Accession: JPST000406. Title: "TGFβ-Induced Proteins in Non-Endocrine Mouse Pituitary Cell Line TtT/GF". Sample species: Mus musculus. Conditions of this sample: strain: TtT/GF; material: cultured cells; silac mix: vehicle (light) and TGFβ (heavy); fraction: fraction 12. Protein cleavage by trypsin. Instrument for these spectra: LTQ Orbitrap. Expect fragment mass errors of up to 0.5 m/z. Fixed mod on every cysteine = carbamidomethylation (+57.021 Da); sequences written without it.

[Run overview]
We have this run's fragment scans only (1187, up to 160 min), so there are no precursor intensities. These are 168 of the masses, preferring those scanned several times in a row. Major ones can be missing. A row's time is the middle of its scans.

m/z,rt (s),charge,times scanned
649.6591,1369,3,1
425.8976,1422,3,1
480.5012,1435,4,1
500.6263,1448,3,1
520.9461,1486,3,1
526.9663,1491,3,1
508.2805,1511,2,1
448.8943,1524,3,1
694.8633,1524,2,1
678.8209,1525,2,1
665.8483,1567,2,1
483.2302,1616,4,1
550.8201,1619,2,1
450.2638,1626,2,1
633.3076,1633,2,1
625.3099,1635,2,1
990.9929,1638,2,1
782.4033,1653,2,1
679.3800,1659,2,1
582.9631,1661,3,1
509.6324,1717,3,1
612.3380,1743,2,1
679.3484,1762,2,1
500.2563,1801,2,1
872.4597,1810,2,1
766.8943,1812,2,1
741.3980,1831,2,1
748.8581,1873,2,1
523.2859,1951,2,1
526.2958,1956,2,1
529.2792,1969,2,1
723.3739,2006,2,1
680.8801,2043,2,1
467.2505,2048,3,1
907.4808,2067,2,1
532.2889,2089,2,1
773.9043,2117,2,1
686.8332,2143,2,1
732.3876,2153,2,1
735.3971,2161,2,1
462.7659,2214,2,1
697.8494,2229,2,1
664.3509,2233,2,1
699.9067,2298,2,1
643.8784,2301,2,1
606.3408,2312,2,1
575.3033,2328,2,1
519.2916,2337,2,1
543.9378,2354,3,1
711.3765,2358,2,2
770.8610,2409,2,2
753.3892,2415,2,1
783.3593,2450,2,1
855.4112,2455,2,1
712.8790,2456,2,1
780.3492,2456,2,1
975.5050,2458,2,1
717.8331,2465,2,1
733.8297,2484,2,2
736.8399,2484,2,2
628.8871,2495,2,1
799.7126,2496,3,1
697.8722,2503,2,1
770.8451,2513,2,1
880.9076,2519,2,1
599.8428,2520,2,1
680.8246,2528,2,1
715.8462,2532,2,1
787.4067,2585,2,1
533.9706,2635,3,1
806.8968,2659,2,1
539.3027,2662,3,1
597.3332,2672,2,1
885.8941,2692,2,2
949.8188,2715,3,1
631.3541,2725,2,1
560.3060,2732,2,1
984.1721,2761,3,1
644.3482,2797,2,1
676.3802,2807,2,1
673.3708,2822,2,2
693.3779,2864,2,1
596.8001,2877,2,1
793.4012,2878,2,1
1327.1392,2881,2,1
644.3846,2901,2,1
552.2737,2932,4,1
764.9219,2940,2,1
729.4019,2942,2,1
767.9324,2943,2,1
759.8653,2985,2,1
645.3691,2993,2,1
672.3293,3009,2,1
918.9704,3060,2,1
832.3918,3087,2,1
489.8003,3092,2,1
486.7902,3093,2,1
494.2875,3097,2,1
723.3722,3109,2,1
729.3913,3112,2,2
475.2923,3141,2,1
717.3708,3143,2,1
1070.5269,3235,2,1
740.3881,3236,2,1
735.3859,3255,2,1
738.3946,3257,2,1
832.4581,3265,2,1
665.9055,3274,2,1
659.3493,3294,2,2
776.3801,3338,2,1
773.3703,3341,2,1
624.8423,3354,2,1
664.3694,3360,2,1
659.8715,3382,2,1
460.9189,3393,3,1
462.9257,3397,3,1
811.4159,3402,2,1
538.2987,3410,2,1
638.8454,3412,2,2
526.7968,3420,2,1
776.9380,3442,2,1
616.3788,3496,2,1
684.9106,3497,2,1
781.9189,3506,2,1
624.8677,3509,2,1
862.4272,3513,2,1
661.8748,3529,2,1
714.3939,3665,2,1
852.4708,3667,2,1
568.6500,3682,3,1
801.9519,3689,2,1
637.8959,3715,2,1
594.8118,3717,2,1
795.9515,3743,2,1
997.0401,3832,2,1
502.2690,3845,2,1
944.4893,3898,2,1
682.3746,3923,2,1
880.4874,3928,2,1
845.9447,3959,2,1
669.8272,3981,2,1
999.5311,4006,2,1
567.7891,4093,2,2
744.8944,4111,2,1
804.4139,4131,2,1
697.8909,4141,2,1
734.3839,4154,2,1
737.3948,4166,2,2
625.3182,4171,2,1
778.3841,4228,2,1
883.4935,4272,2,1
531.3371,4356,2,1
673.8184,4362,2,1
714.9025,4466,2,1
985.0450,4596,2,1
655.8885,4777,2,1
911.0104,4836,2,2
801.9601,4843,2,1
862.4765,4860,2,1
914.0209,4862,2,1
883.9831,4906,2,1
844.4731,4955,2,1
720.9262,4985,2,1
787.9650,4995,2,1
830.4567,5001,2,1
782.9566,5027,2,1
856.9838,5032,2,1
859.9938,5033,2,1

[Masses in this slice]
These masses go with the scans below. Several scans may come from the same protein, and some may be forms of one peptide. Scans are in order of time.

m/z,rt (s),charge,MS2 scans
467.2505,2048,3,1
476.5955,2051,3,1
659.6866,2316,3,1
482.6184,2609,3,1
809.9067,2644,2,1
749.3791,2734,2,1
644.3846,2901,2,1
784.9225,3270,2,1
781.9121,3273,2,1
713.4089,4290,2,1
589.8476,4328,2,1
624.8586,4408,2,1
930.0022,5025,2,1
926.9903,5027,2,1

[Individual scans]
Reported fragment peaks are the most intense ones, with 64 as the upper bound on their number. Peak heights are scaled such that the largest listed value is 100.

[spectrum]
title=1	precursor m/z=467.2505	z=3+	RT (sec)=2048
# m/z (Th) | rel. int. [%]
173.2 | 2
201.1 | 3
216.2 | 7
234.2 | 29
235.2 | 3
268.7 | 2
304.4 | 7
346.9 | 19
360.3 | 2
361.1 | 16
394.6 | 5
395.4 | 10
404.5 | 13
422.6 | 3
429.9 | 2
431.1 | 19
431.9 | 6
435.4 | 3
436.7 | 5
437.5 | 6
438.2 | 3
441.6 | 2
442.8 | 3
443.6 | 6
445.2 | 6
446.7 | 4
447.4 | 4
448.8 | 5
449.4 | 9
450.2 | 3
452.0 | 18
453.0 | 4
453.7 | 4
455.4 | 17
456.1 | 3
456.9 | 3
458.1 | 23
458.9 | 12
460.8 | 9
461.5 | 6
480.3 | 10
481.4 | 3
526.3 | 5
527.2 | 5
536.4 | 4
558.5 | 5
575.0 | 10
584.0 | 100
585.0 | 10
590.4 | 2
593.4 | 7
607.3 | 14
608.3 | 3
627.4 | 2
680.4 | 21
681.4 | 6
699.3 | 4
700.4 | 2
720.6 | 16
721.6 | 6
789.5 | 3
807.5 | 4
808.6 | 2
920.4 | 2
Best match: HRLEAISIMDSK, probability 99%
Protein: Valine--tRNA ligase (Vars1, Q9Z1Q9)
Assigned peaks: 584.0 (b10²⁺), 234.2 (y2), 680.4 (y6), 452.0 (b8-H2O²⁺), 361.1 (b6²⁺), 720.6 (b6), 607.3 (b5), 404.5 (b7²⁺), 575.0 (b10-H2O²⁺), 480.3 (y4), 395.4 (b7-H2O²⁺), 460.8 (b8²⁺), 216.2 (y2-H2O), 593.4 (y5), 681.4 (y6 M+1), 721.6 (b6 M+1), 807.5 (b7), 536.4 (b4), 608.3 (b5 M+1), 789.5 (b7-H2O), 481.4 (y4 M+1), 808.6 (b7 M+1), 627.4 (b11²⁺)

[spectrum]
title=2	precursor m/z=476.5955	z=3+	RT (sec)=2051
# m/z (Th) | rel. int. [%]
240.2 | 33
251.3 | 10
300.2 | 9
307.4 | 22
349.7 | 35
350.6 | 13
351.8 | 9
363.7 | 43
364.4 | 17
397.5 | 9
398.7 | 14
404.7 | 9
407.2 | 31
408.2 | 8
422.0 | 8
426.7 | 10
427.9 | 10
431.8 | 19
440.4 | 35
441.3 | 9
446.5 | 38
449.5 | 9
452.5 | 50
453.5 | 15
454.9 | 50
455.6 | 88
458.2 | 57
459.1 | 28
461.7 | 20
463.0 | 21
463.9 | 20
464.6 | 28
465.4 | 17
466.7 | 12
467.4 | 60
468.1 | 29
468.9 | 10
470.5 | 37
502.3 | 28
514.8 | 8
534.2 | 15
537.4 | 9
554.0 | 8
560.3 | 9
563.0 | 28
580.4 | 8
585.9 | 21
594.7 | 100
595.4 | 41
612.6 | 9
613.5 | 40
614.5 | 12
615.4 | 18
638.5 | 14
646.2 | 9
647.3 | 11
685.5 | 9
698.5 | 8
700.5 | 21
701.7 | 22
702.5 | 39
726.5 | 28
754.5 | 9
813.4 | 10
Best match: HR[+6.0201]LEAISIM[+15.9949]DSK[+6.0201], probability 99%
Protein: Valine--tRNA ligase (Vars1, Q9Z1Q9)
Assigned peaks: 594.7 (b10²⁺), 363.7 (b6²⁺), 613.5 (b5), 702.5 (y6), 240.2 (y2), 407.2 (b7²⁺), 502.3 (y4), 726.5 (b6), 307.4 (b5²⁺), 615.4 (y5), 638.5 (b11²⁺), 614.5 (b5 M+1), 537.4 (b9²⁺), 300.2 (b2), 698.5 (a6)

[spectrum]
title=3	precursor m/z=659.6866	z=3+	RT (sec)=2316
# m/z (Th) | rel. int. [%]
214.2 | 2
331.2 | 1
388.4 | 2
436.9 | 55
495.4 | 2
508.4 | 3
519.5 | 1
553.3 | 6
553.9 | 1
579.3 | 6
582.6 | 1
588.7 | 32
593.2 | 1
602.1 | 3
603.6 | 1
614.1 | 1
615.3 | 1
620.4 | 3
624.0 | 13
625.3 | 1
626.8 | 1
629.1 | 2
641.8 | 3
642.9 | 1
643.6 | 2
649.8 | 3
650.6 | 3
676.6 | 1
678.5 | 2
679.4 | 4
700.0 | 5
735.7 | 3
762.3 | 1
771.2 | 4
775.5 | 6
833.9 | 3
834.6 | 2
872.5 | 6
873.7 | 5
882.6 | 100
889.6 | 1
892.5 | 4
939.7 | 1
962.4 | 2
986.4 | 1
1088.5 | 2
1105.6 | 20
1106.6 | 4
Best match: VNPFR[+6.0201]PGDSEPPVAAGAQR[+6.0201], probability 90%
Protein: Zyxin (Zyx, Q62523)
Assigned peaks: 882.6 (y17²⁺), 436.9 (y9²⁺), 588.7 (y17³⁺), 1105.6 (b10), 872.5 (y9), 775.5 (y8), 579.3 (y6), 553.3 (b10²⁺), 700.0 (b13²⁺), 873.7 (y9 M+1), 679.4 (y14²⁺), 1106.6 (b10 M+1), 650.6 (b12²⁺), 508.4 (y5), 620.4 (b5), 833.9 (y16²⁺), 214.2 (b2)

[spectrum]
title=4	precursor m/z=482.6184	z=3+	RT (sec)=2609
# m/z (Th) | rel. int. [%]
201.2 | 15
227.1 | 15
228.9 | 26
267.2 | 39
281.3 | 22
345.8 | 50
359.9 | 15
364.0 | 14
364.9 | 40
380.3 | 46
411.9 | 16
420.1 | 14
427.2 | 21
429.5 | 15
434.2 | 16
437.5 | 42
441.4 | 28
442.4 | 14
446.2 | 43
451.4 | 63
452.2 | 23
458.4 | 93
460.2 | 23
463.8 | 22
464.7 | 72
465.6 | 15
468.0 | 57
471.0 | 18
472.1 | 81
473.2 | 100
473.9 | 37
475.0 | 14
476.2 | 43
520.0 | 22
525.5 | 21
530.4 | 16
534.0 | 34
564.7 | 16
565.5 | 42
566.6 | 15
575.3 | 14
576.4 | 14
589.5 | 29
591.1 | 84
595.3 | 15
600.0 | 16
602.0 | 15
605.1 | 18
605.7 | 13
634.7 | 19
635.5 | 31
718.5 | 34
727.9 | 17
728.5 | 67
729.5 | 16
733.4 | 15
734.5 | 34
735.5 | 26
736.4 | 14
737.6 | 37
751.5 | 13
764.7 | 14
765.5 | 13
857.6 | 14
Best match: LK[+6.0201]EVLEYNALGGK[+6.0201], probability 99%
Protein: Farnesyl pyrophosphate synthase (Fdps, Q920E5)
Assigned peaks: 458.4 (b4-H2O), 728.5 (y7), 451.4 (y5), 380.3 (y4), 565.5 (y6), 364.9 (y7²⁺), 267.2 (y3), 718.5 (b6), 534.0 (b9²⁺), 589.5 (b5), 441.4 (b7²⁺), 452.2 (y5 M+1), 729.5 (y7 M+1), 600.0 (y11²⁺), 429.5 (y8²⁺), 359.9 (b6²⁺), 566.6 (y6 M+1), 857.6 (y8)

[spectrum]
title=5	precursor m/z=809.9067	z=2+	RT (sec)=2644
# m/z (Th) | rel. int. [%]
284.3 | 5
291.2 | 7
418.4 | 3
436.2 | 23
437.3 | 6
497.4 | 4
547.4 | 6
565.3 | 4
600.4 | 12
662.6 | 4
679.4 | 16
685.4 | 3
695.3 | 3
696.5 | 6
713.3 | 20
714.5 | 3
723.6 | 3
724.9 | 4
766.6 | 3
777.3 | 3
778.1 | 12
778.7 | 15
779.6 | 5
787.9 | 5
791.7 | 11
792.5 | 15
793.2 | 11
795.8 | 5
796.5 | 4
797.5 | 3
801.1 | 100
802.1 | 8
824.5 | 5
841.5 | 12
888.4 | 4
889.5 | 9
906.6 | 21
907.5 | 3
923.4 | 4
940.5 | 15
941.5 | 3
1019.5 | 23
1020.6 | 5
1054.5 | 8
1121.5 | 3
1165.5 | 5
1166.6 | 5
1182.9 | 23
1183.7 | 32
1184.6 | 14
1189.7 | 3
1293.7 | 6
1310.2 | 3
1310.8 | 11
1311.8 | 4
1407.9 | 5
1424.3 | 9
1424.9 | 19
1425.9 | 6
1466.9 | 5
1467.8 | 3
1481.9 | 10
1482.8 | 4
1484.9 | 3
Best match: HGNQYIQVNEPWK[+6.0201], probability 99%
Protein: Methionine--tRNA ligase, cytoplasmic (Mars1, Q68FL6)
Assigned peaks: 801.1 (p-H2O²⁺), 1183.7 (b10), 1182.9 (y9), 1019.5 (y8), 436.2 (y3), 906.6 (y7), 713.3 (b6), 1424.9 (y11), 679.4 (y5), 940.5 (b8), 778.7 (y6), 1184.6 (b10 M+1), 600.4 (b5), 841.5 (b7), 1310.8 (y10), 1481.9 (y12), 889.5 (y7-NH3), 1054.5 (b9), 291.2 (b3-H2O), 696.5 (b6-NH3), 547.4 (y4-H2O), 1293.7 (y10-NH3), 1425.9 (y11 M+1), 1166.6 (b10-NH3), 779.6 (y6 M+1), 1466.9 (b12), 1020.6 (y8 M+1), 824.5 (b7-NH3), 1407.9 (y11-NH3), 923.4 (b8-NH3), 565.3 (y4), 1311.8 (y10 M+1), 888.4 (y7-H2O), 1482.8 (y12 M+1), 714.5 (b6 M+1), 941.5 (b8 M+1), 1467.8 (b12 M+1), 685.4 (a6), 907.5 (y7 M+1), 418.4 (y3-H2O), 695.3 (b6-H2O)

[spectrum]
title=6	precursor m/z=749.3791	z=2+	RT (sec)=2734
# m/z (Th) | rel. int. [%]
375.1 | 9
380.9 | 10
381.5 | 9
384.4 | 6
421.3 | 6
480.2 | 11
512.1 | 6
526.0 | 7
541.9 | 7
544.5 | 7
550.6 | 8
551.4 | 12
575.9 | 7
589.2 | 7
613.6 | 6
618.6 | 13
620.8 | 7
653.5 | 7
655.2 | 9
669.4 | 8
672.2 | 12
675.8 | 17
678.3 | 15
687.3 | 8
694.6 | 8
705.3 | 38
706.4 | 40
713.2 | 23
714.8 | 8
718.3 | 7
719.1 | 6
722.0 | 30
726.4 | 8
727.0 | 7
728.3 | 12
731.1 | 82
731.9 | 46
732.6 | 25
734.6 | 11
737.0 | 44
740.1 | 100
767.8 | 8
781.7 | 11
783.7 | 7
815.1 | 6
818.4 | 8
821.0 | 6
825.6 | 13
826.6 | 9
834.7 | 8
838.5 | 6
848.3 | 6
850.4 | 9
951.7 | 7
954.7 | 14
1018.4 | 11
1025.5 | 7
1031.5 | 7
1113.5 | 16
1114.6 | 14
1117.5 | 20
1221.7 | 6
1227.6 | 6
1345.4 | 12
Best match: AAQLCGAGM[+15.9949]AAVVEK[+6.0201], probability 99%
Protein: Hexokinase-1 (Hk1, P17710)
Assigned peaks: 740.1 (p-H2O²⁺), 1117.5 (b12), 678.3 (y13²⁺), 954.7 (y10), 551.4 (y5), 672.2 (b7), 1345.4 (b14), 1018.4 (b11), 480.2 (y4), 655.2 (b7-NH3), 669.4 (y13-H2O²⁺), 544.5 (b5), 384.4 (b4), 848.3 (a9), 1227.6 (y12)

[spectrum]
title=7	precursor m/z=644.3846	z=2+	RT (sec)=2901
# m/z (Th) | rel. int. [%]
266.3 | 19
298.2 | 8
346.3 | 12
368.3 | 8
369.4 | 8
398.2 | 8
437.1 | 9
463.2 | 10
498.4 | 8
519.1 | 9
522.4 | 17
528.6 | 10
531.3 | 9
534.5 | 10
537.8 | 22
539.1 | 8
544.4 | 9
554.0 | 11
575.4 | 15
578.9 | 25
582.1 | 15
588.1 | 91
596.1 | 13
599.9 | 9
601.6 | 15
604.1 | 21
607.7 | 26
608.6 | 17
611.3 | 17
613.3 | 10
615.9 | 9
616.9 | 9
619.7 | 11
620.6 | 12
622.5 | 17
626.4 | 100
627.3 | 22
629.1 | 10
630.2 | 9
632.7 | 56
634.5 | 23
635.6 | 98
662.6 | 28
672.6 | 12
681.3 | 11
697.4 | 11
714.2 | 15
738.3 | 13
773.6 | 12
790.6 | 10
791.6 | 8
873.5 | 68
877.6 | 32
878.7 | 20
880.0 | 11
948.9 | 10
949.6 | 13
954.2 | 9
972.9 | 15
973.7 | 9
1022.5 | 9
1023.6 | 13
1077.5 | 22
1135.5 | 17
Best match: LPEASQSPLVLK[+6.0201], probability 99%
Protein: Metastasis-associated protein MTA1 (Mta1, Q8K4B0)
Assigned peaks: 626.4 (b6), 635.6 (p-H2O²⁺), 588.1 (y11²⁺), 877.6 (y8), 662.6 (y6), 1077.5 (y10), 627.3 (b6 M+1), 878.7 (y8 M+1), 266.3 (y2), 1135.5 (b11), 575.4 (y5), 790.6 (y7), 1022.5 (b10), 498.4 (b5)

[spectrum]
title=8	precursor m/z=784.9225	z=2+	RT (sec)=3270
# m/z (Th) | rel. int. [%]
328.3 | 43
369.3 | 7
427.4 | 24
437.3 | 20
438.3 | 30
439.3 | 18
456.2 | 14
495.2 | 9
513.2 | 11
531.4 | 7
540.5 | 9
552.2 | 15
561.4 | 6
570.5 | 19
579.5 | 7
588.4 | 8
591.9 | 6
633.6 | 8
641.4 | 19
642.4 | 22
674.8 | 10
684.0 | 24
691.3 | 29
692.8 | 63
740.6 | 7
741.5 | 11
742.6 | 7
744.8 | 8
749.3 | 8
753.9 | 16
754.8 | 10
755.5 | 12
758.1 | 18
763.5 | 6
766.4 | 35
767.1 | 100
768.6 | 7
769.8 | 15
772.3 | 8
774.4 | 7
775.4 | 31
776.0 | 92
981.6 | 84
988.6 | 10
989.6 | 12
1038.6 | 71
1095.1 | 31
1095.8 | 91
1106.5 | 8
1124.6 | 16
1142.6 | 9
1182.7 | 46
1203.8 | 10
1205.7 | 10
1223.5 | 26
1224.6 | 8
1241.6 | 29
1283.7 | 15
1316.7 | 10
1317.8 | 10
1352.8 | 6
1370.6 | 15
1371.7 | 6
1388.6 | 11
Best match: ALTTSGGPENTLVFR[+6.0201], probability 99%
Protein: KN motif and ankyrin repeat domain-containing protein 2 (Kank2, Q8BX02)
Assigned peaks: 776.0 (p-H2O²⁺), 1095.8 (y10), 981.6 (y8), 1038.6 (y9), 692.8 (y13²⁺), 1182.7 (y11), 328.3 (y2), 1241.6 (b13), 684.0 (y13-H2O²⁺), 427.4 (y3), 642.4 (y12²⁺), 641.4 (y5), 1124.6 (b12-H2O), 1283.7 (y12), 456.2 (b5-H2O), 755.5 (y6), 1142.6 (b12), 540.5 (y4), 588.4 (b7), 633.6 (y12-H2O²⁺), 740.6 (y14-H2O²⁺), 369.3 (b4-H2O), 531.4 (b6), 591.9 (y11²⁺)

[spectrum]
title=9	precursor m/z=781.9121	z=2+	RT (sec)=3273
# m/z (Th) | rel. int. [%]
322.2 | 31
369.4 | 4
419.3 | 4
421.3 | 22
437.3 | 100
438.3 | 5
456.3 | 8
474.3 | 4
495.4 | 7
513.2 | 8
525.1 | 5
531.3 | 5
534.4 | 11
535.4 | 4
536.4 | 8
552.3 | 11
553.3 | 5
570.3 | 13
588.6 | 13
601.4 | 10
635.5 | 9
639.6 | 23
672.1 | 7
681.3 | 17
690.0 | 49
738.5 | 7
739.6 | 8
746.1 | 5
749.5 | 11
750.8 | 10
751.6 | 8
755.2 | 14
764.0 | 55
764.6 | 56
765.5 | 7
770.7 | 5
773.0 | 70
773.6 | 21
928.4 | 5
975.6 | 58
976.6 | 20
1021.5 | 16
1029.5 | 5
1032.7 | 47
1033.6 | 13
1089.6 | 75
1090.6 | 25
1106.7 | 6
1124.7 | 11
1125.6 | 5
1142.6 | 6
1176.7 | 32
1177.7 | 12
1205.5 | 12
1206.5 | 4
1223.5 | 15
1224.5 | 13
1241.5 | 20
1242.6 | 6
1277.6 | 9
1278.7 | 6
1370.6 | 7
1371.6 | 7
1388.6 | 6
Compared with scan 8, the neutral mass is about 6.02 Da lighter. Shared peaks include scan 8's b6 and b12. Shifted by that mass: that scan's y2 to 322.2, y3 to 421.3, y4 to 534.4, y5 to 635.5, y6 to 749.5.
Best match: ALTTSGGPENTLVFR, probability 99%
Protein: KN motif and ankyrin repeat domain-containing protein 2 (Kank2, Q8BX02)
Assigned peaks: 1089.6 (y10), 773.0 (p-H2O²⁺), 975.6 (y8), 690.0 (y13²⁺), 1032.7 (y9), 1176.7 (y11), 322.2 (y2), 1090.6 (y10 M+1), 639.6 (y12²⁺), 421.3 (y3), 976.6 (y8 M+1), 1033.6 (y9 M+1), 570.3 (b7-H2O), 1177.7 (y11 M+1), 534.4 (y4), 749.5 (y6), 1124.7 (b12-H2O), 1277.6 (y12), 635.5 (y5), 536.4 (y10-H2O²⁺), 456.3 (b5-H2O), 513.2 (b6-H2O), 1142.6 (b12), 1278.7 (y12 M+1), 928.4 (b10), 1029.5 (b11), 531.3 (b6), 474.3 (b5), 535.4 (y4 M+1), 369.4 (b4-H2O)

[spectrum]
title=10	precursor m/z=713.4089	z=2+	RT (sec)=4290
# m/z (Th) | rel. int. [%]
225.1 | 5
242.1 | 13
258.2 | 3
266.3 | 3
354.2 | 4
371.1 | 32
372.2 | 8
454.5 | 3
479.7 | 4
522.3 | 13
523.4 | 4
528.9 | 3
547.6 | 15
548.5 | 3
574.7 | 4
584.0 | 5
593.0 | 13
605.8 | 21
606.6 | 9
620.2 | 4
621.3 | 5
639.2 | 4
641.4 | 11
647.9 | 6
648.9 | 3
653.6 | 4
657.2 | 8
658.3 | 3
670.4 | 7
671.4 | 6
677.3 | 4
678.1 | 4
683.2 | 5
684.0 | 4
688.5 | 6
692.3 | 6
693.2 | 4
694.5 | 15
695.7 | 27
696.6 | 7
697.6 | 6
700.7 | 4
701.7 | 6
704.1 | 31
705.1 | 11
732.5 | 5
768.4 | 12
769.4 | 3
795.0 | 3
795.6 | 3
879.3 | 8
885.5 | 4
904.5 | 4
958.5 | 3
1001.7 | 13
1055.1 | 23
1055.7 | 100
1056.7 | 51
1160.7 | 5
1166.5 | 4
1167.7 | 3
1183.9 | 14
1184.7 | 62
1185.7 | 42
Best match: IQEPYTFPAILK[+6.0201], probability 99%
Protein: N-acetylglucosamine-6-sulfatase (Gns, Q8BFR4)
Assigned peaks: 1055.7 (y9), 1184.7 (y10), 1056.7 (y9 M+1), 1185.7 (y10 M+1), 371.1 (b3), 704.1 (p-H2O²⁺), 694.5 (y6), 547.6 (y5), 242.1 (b2), 593.0 (y10²⁺), 657.2 (y11²⁺), 879.3 (b7), 372.2 (b3 M+1), 1160.7 (b10), 732.5 (b6), 225.1 (b2-NH3), 354.2 (b3-NH3), 795.6 (y7), 266.3 (y2), 548.5 (y5 M+1)

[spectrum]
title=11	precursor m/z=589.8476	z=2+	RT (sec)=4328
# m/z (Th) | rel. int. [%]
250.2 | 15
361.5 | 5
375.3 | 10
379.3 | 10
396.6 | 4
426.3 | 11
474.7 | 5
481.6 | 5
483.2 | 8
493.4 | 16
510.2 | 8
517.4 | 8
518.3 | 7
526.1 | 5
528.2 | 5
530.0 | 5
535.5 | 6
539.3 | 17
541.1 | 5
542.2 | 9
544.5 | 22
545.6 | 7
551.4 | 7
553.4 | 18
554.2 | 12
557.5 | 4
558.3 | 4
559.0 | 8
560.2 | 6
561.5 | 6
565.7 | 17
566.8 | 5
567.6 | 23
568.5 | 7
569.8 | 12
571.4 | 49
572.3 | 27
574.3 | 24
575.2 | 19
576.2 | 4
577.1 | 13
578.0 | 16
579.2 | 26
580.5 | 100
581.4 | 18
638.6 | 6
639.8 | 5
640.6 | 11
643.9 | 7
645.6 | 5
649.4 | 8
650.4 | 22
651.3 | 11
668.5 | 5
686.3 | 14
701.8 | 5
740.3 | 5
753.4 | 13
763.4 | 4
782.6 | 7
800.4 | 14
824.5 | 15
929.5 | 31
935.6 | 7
Best match: GLALALFGGEPK[+6.0201], probability 99%
Protein: DNA replication licensing factor MCM2 (Mcm2, P97310)
Assigned peaks: 580.5 (p-H2O²⁺), 929.5 (b10), 539.3 (b6), 250.2 (y2), 824.5 (y8), 800.4 (b9), 686.3 (b7), 753.4 (y7), 426.3 (b5), 379.3 (y3), 668.5 (b7-H2O)

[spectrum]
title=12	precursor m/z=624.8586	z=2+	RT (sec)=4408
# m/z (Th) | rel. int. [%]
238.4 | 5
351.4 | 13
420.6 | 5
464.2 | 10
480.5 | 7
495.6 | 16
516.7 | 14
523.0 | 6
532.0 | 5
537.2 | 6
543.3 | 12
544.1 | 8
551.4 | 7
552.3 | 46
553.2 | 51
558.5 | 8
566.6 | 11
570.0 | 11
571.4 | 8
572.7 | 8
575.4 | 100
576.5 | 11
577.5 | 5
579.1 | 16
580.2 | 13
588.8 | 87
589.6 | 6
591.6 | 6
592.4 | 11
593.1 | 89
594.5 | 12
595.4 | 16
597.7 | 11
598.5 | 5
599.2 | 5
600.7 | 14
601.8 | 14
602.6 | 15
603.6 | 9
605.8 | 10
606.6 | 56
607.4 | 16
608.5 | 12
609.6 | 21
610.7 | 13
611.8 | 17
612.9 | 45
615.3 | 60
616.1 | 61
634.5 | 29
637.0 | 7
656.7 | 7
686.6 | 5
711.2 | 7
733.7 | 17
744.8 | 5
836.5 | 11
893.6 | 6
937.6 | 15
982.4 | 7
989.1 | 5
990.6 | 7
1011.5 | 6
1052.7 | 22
Best match: VPDGM[+15.9949]VGLIIGR[+6.0201], probability 99%
Protein: Far upstream element-binding protein 2 (Khsrp, Q3U0V1)
Assigned peaks: 575.4 (y11²⁺), 616.1 (p-H2O²⁺), 615.3 (b6), 634.5 (y6), 1052.7 (y10), 733.7 (y7), 937.6 (y9), 351.4 (y3), 464.2 (y4), 1011.5 (b10), 238.4 (y2)

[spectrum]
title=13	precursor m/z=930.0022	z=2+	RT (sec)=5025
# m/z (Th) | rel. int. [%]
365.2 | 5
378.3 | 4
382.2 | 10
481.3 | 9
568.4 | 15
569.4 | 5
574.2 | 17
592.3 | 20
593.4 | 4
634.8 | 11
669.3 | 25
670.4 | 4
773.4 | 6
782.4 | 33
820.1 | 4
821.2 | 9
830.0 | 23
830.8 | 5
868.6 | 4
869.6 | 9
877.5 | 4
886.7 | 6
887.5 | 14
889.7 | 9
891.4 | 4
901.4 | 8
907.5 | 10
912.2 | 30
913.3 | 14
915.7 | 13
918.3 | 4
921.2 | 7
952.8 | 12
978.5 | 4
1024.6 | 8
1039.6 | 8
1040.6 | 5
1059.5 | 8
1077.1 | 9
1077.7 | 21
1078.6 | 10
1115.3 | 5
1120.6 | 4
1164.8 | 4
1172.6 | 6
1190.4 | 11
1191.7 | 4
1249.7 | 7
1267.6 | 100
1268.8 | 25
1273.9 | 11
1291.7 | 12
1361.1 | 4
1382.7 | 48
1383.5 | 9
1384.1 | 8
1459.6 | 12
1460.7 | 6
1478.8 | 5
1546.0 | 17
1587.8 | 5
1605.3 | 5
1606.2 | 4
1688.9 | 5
Best match: VTLYDPMSGILTSVQTK[+6.0201], probability 99%
Protein: E3 ubiquitin-protein ligase NEDD4 (Nedd4, P46935)
Assigned peaks: 1267.6 (y12), 1382.7 (y13), 782.4 (y7), 1268.8 (y12 M+1), 669.3 (y6), 830.0 (y15²⁺), 1077.7 (b10), 592.3 (b5), 1546.0 (y14), 574.2 (b5-H2O), 568.4 (y5), 1459.6 (b14-H2O), 1291.7 (b12), 952.8 (y9), 1190.4 (b11), 634.8 (y12²⁺), 1078.6 (b10 M+1), 907.5 (b8), 382.2 (y3), 821.2 (y15-H2O²⁺), 481.3 (y4), 1039.6 (y10), 1059.5 (b10-H2O), 1249.7 (y12-H2O), 921.2 (p-H2O²⁺), 773.4 (y14²⁺), 1460.7 (b14-H2O M+1), 1172.6 (b11-H2O), 365.2 (y3-NH3), 1040.6 (y10 M+1), 569.4 (y5 M+1), 1688.9 (b16-H2O), 1587.8 (b15-H2O), 877.5 (y8-H2O), 670.4 (y6 M+1), 593.4 (b5 M+1)

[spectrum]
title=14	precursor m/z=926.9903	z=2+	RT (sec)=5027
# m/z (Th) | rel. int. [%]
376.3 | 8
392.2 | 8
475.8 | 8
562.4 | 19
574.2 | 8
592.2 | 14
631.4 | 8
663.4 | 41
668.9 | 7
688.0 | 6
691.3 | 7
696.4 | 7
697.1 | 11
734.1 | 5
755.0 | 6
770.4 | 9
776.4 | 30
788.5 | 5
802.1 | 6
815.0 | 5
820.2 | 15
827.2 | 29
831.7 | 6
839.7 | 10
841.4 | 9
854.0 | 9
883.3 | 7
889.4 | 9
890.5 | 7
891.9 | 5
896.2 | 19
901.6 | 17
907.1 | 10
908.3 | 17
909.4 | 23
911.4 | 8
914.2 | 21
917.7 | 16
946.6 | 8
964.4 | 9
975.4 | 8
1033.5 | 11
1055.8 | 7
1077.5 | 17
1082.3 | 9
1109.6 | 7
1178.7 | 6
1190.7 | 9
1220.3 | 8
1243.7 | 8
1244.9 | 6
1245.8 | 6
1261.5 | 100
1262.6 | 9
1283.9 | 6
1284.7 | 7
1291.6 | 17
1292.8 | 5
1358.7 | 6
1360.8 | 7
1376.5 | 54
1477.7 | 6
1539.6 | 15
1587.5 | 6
Relative to scan 13, the neutral mass is about 6.02 Da lighter. Recurring here: scan 13's b5, b10, b11 and b12. Moved by the same mass: scan 13's y3 to 376.3, y5 to 562.4, y6 to 663.4, y7 to 776.4, y9 to 946.6.
Best match: VTLYDPMSGILTSVQTK, probability 99%
Protein: E3 ubiquitin-protein ligase NEDD4 (Nedd4, P46935)
Assigned peaks: 1261.5 (y12), 1376.5 (y13), 663.4 (y6), 776.4 (y7), 827.2 (y15²⁺), 562.4 (y5), 1291.6 (b12), 1077.5 (b10), 820.2 (b7), 1539.6 (y14), 592.2 (b5), 1033.5 (y10), 1190.7 (b11), 964.4 (b9), 1262.6 (y12 M+1), 889.4 (y8), 770.4 (y14²⁺), 631.4 (y12²⁺), 376.3 (y3), 1243.7 (y12-H2O), 574.2 (b5-H2O), 946.6 (y9), 1244.9 (y12-H2O M+1), 1358.7 (y13-H2O), 1477.7 (b14), 1292.8 (b12 M+1)

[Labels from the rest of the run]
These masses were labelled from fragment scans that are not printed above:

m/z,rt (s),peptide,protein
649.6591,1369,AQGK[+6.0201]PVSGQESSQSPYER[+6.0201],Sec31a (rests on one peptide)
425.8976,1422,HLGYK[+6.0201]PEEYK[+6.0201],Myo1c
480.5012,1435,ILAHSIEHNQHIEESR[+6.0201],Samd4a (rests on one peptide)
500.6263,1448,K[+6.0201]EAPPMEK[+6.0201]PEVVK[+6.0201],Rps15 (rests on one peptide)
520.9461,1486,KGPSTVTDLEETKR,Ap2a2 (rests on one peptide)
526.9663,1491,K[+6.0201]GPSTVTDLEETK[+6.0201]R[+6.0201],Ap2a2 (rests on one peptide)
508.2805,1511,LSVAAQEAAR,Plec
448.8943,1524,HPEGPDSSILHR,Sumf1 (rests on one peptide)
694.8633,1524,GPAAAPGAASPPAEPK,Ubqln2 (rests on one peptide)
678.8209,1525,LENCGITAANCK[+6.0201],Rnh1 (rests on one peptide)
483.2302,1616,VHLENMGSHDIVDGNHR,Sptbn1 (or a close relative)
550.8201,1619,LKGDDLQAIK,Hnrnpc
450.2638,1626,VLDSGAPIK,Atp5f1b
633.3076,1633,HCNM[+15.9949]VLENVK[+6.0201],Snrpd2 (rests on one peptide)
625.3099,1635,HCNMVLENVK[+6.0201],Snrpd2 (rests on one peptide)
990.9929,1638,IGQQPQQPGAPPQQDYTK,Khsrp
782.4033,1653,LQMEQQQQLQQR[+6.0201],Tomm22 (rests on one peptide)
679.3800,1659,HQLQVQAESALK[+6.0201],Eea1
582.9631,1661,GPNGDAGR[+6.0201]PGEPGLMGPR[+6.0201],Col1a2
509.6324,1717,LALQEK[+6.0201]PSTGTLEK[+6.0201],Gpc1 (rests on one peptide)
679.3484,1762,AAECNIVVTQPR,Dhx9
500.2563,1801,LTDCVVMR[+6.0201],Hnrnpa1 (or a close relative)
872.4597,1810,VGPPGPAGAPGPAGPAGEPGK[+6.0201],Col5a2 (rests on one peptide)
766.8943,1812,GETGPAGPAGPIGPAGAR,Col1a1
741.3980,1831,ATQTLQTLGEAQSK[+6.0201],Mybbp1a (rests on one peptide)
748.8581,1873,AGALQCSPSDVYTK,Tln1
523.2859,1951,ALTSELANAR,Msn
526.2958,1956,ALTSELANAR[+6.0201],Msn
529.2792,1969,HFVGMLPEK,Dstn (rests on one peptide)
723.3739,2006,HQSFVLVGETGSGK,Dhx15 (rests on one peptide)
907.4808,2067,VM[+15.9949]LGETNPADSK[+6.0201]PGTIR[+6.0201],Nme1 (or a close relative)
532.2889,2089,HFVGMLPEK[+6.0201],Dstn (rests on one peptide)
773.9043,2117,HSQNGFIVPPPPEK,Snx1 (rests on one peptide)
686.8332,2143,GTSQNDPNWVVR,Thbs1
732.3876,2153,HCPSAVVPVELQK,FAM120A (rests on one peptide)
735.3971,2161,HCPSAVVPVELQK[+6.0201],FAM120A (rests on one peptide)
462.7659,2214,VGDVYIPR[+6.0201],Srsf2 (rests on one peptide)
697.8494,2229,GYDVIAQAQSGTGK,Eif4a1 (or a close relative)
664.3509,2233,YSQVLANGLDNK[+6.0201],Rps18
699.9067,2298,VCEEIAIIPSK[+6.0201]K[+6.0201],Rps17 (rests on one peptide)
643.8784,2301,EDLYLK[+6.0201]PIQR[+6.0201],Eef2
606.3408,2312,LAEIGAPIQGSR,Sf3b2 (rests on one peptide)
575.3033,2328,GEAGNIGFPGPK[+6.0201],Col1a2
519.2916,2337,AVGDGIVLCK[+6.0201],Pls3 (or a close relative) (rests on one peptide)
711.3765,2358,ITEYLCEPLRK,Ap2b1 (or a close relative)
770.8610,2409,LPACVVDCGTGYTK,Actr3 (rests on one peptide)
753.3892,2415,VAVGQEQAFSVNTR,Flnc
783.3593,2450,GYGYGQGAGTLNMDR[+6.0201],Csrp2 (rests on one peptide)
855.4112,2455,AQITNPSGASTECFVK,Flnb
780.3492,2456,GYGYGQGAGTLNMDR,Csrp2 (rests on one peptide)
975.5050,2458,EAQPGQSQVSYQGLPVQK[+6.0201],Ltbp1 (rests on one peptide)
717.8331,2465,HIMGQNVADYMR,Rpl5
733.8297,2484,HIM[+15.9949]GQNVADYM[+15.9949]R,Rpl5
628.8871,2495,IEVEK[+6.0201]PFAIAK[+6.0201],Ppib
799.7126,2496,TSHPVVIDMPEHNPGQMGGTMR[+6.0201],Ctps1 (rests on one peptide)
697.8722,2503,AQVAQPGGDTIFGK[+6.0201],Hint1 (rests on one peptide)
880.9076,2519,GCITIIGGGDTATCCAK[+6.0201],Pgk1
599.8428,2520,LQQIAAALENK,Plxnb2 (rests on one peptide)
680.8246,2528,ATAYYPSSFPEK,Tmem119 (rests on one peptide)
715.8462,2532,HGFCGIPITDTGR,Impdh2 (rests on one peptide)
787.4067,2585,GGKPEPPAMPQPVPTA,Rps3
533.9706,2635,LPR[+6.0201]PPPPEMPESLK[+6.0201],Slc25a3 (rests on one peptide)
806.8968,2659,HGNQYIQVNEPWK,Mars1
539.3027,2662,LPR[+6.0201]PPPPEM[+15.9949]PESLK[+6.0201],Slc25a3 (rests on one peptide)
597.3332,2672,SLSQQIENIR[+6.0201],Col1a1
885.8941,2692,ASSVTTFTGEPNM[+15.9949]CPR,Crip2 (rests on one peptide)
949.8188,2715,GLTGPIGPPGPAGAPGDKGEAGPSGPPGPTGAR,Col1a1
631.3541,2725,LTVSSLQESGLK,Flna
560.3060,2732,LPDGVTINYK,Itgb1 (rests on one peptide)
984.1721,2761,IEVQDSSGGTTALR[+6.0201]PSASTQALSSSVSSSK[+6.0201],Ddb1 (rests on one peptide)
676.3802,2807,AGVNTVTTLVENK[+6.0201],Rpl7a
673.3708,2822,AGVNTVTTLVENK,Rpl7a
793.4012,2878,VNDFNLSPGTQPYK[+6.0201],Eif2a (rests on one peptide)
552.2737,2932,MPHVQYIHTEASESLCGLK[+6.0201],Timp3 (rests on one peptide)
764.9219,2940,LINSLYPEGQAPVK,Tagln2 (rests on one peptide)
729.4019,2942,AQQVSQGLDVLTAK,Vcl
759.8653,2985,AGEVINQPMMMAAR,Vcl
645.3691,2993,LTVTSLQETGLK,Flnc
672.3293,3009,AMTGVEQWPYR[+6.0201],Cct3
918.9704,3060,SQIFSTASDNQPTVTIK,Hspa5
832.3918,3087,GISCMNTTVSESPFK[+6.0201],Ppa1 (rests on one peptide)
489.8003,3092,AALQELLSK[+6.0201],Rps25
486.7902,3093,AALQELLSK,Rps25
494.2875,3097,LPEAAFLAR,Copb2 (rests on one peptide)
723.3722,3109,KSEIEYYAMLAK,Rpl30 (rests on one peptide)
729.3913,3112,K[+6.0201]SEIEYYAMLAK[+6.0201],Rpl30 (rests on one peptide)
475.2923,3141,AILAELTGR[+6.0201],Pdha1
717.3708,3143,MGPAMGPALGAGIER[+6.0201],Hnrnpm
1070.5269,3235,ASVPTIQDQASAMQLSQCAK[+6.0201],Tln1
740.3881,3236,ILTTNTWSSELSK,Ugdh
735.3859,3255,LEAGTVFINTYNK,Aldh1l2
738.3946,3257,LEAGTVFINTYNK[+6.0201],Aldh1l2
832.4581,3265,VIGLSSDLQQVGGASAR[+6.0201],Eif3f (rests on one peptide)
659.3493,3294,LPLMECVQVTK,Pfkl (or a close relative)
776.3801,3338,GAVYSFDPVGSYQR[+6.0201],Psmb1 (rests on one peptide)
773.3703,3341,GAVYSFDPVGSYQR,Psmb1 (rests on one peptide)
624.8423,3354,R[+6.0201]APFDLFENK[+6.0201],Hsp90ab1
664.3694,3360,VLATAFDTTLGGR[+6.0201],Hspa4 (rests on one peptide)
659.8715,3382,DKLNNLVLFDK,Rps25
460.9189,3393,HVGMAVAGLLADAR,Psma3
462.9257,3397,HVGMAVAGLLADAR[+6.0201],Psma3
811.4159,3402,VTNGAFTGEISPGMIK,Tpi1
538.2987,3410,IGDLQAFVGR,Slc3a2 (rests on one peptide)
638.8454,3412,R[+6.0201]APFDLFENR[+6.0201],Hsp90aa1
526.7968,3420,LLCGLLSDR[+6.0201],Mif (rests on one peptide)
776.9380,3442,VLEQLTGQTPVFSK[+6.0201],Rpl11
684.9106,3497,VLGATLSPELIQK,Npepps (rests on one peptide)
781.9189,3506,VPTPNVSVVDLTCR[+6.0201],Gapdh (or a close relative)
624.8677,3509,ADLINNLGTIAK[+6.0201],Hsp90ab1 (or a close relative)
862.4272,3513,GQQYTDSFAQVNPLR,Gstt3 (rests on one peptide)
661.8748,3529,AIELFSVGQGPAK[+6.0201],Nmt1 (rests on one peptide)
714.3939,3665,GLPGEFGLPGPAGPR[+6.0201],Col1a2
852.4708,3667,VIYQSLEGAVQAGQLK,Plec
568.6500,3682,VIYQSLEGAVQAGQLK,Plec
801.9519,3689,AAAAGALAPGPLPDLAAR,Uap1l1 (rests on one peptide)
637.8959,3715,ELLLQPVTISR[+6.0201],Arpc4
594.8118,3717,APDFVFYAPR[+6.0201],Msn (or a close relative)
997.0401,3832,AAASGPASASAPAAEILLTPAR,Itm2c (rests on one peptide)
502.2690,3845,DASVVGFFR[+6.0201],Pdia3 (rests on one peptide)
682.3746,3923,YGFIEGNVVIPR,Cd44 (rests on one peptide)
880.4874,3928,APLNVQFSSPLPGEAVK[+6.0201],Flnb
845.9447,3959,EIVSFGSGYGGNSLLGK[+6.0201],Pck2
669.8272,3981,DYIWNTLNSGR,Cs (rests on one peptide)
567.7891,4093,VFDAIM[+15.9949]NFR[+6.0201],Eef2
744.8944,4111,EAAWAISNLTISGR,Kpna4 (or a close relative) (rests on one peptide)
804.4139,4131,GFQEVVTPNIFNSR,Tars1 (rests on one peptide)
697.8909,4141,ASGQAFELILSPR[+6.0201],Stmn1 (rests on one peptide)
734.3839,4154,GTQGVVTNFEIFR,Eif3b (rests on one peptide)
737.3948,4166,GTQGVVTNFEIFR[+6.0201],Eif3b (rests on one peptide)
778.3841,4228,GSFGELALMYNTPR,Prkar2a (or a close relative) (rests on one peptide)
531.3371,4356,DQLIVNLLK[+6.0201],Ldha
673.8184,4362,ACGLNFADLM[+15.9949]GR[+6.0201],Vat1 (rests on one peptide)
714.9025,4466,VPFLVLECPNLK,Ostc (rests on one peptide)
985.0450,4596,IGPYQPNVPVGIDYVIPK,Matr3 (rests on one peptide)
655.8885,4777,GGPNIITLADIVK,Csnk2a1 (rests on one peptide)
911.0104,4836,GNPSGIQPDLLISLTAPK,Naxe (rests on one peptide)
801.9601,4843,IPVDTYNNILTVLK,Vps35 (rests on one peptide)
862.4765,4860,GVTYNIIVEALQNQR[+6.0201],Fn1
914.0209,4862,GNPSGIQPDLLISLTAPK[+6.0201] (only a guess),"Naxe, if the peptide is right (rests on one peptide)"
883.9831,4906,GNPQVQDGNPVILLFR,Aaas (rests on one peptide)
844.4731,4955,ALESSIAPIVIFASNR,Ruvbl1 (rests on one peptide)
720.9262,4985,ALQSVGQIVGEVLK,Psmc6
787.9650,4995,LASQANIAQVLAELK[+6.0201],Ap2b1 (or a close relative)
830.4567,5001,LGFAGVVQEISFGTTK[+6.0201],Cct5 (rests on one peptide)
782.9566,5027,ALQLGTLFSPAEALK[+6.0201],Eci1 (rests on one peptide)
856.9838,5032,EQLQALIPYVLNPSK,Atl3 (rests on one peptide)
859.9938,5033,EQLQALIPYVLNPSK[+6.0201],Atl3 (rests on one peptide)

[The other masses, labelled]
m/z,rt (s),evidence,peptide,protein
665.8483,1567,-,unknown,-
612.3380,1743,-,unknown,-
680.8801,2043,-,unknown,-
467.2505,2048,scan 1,HRLEAISIMDSK,Vars1
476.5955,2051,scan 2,HR[+6.0201]LEAISIM[+15.9949]DSK[+6.0201],Vars1
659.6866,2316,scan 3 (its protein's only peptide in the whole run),VNPFR[+6.0201]PGDSEPPVAAGAQR[+6.0201],Zyx (rests on one peptide)
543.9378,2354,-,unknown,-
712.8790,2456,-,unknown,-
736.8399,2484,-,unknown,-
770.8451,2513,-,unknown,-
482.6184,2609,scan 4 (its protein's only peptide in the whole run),LK[+6.0201]EVLEYNALGGK[+6.0201],Fdps (rests on one peptide)
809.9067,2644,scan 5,HGNQYIQVNEPWK[+6.0201],Mars1
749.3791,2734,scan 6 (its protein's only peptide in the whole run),AAQLCGAGM[+15.9949]AAVVEK[+6.0201],Hk1 (rests on one peptide)
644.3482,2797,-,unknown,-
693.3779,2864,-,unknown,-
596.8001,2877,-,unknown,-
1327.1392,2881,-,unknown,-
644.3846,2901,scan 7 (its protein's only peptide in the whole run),LPEASQSPLVLK[+6.0201],Mta1 (rests on one peptide)
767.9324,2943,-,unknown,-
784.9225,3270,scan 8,ALTTSGGPENTLVFR[+6.0201],Kank2
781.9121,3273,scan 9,ALTTSGGPENTLVFR,Kank2
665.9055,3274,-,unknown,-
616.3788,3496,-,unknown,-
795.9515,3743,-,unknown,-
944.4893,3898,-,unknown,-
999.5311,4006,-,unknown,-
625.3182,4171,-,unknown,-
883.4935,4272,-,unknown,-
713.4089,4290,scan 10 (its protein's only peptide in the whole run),IQEPYTFPAILK[+6.0201],Gns (rests on one peptide)
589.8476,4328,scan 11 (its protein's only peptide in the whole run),GLALALFGGEPK[+6.0201],Mcm2 (rests on one peptide)
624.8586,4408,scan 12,VPDGM[+15.9949]VGLIIGR[+6.0201],Khsrp
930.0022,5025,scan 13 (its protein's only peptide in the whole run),VTLYDPMSGILTSVQTK[+6.0201],Nedd4 (rests on one peptide)
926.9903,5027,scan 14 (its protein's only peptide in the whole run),VTLYDPMSGILTSVQTK,Nedd4 (rests on one peptide)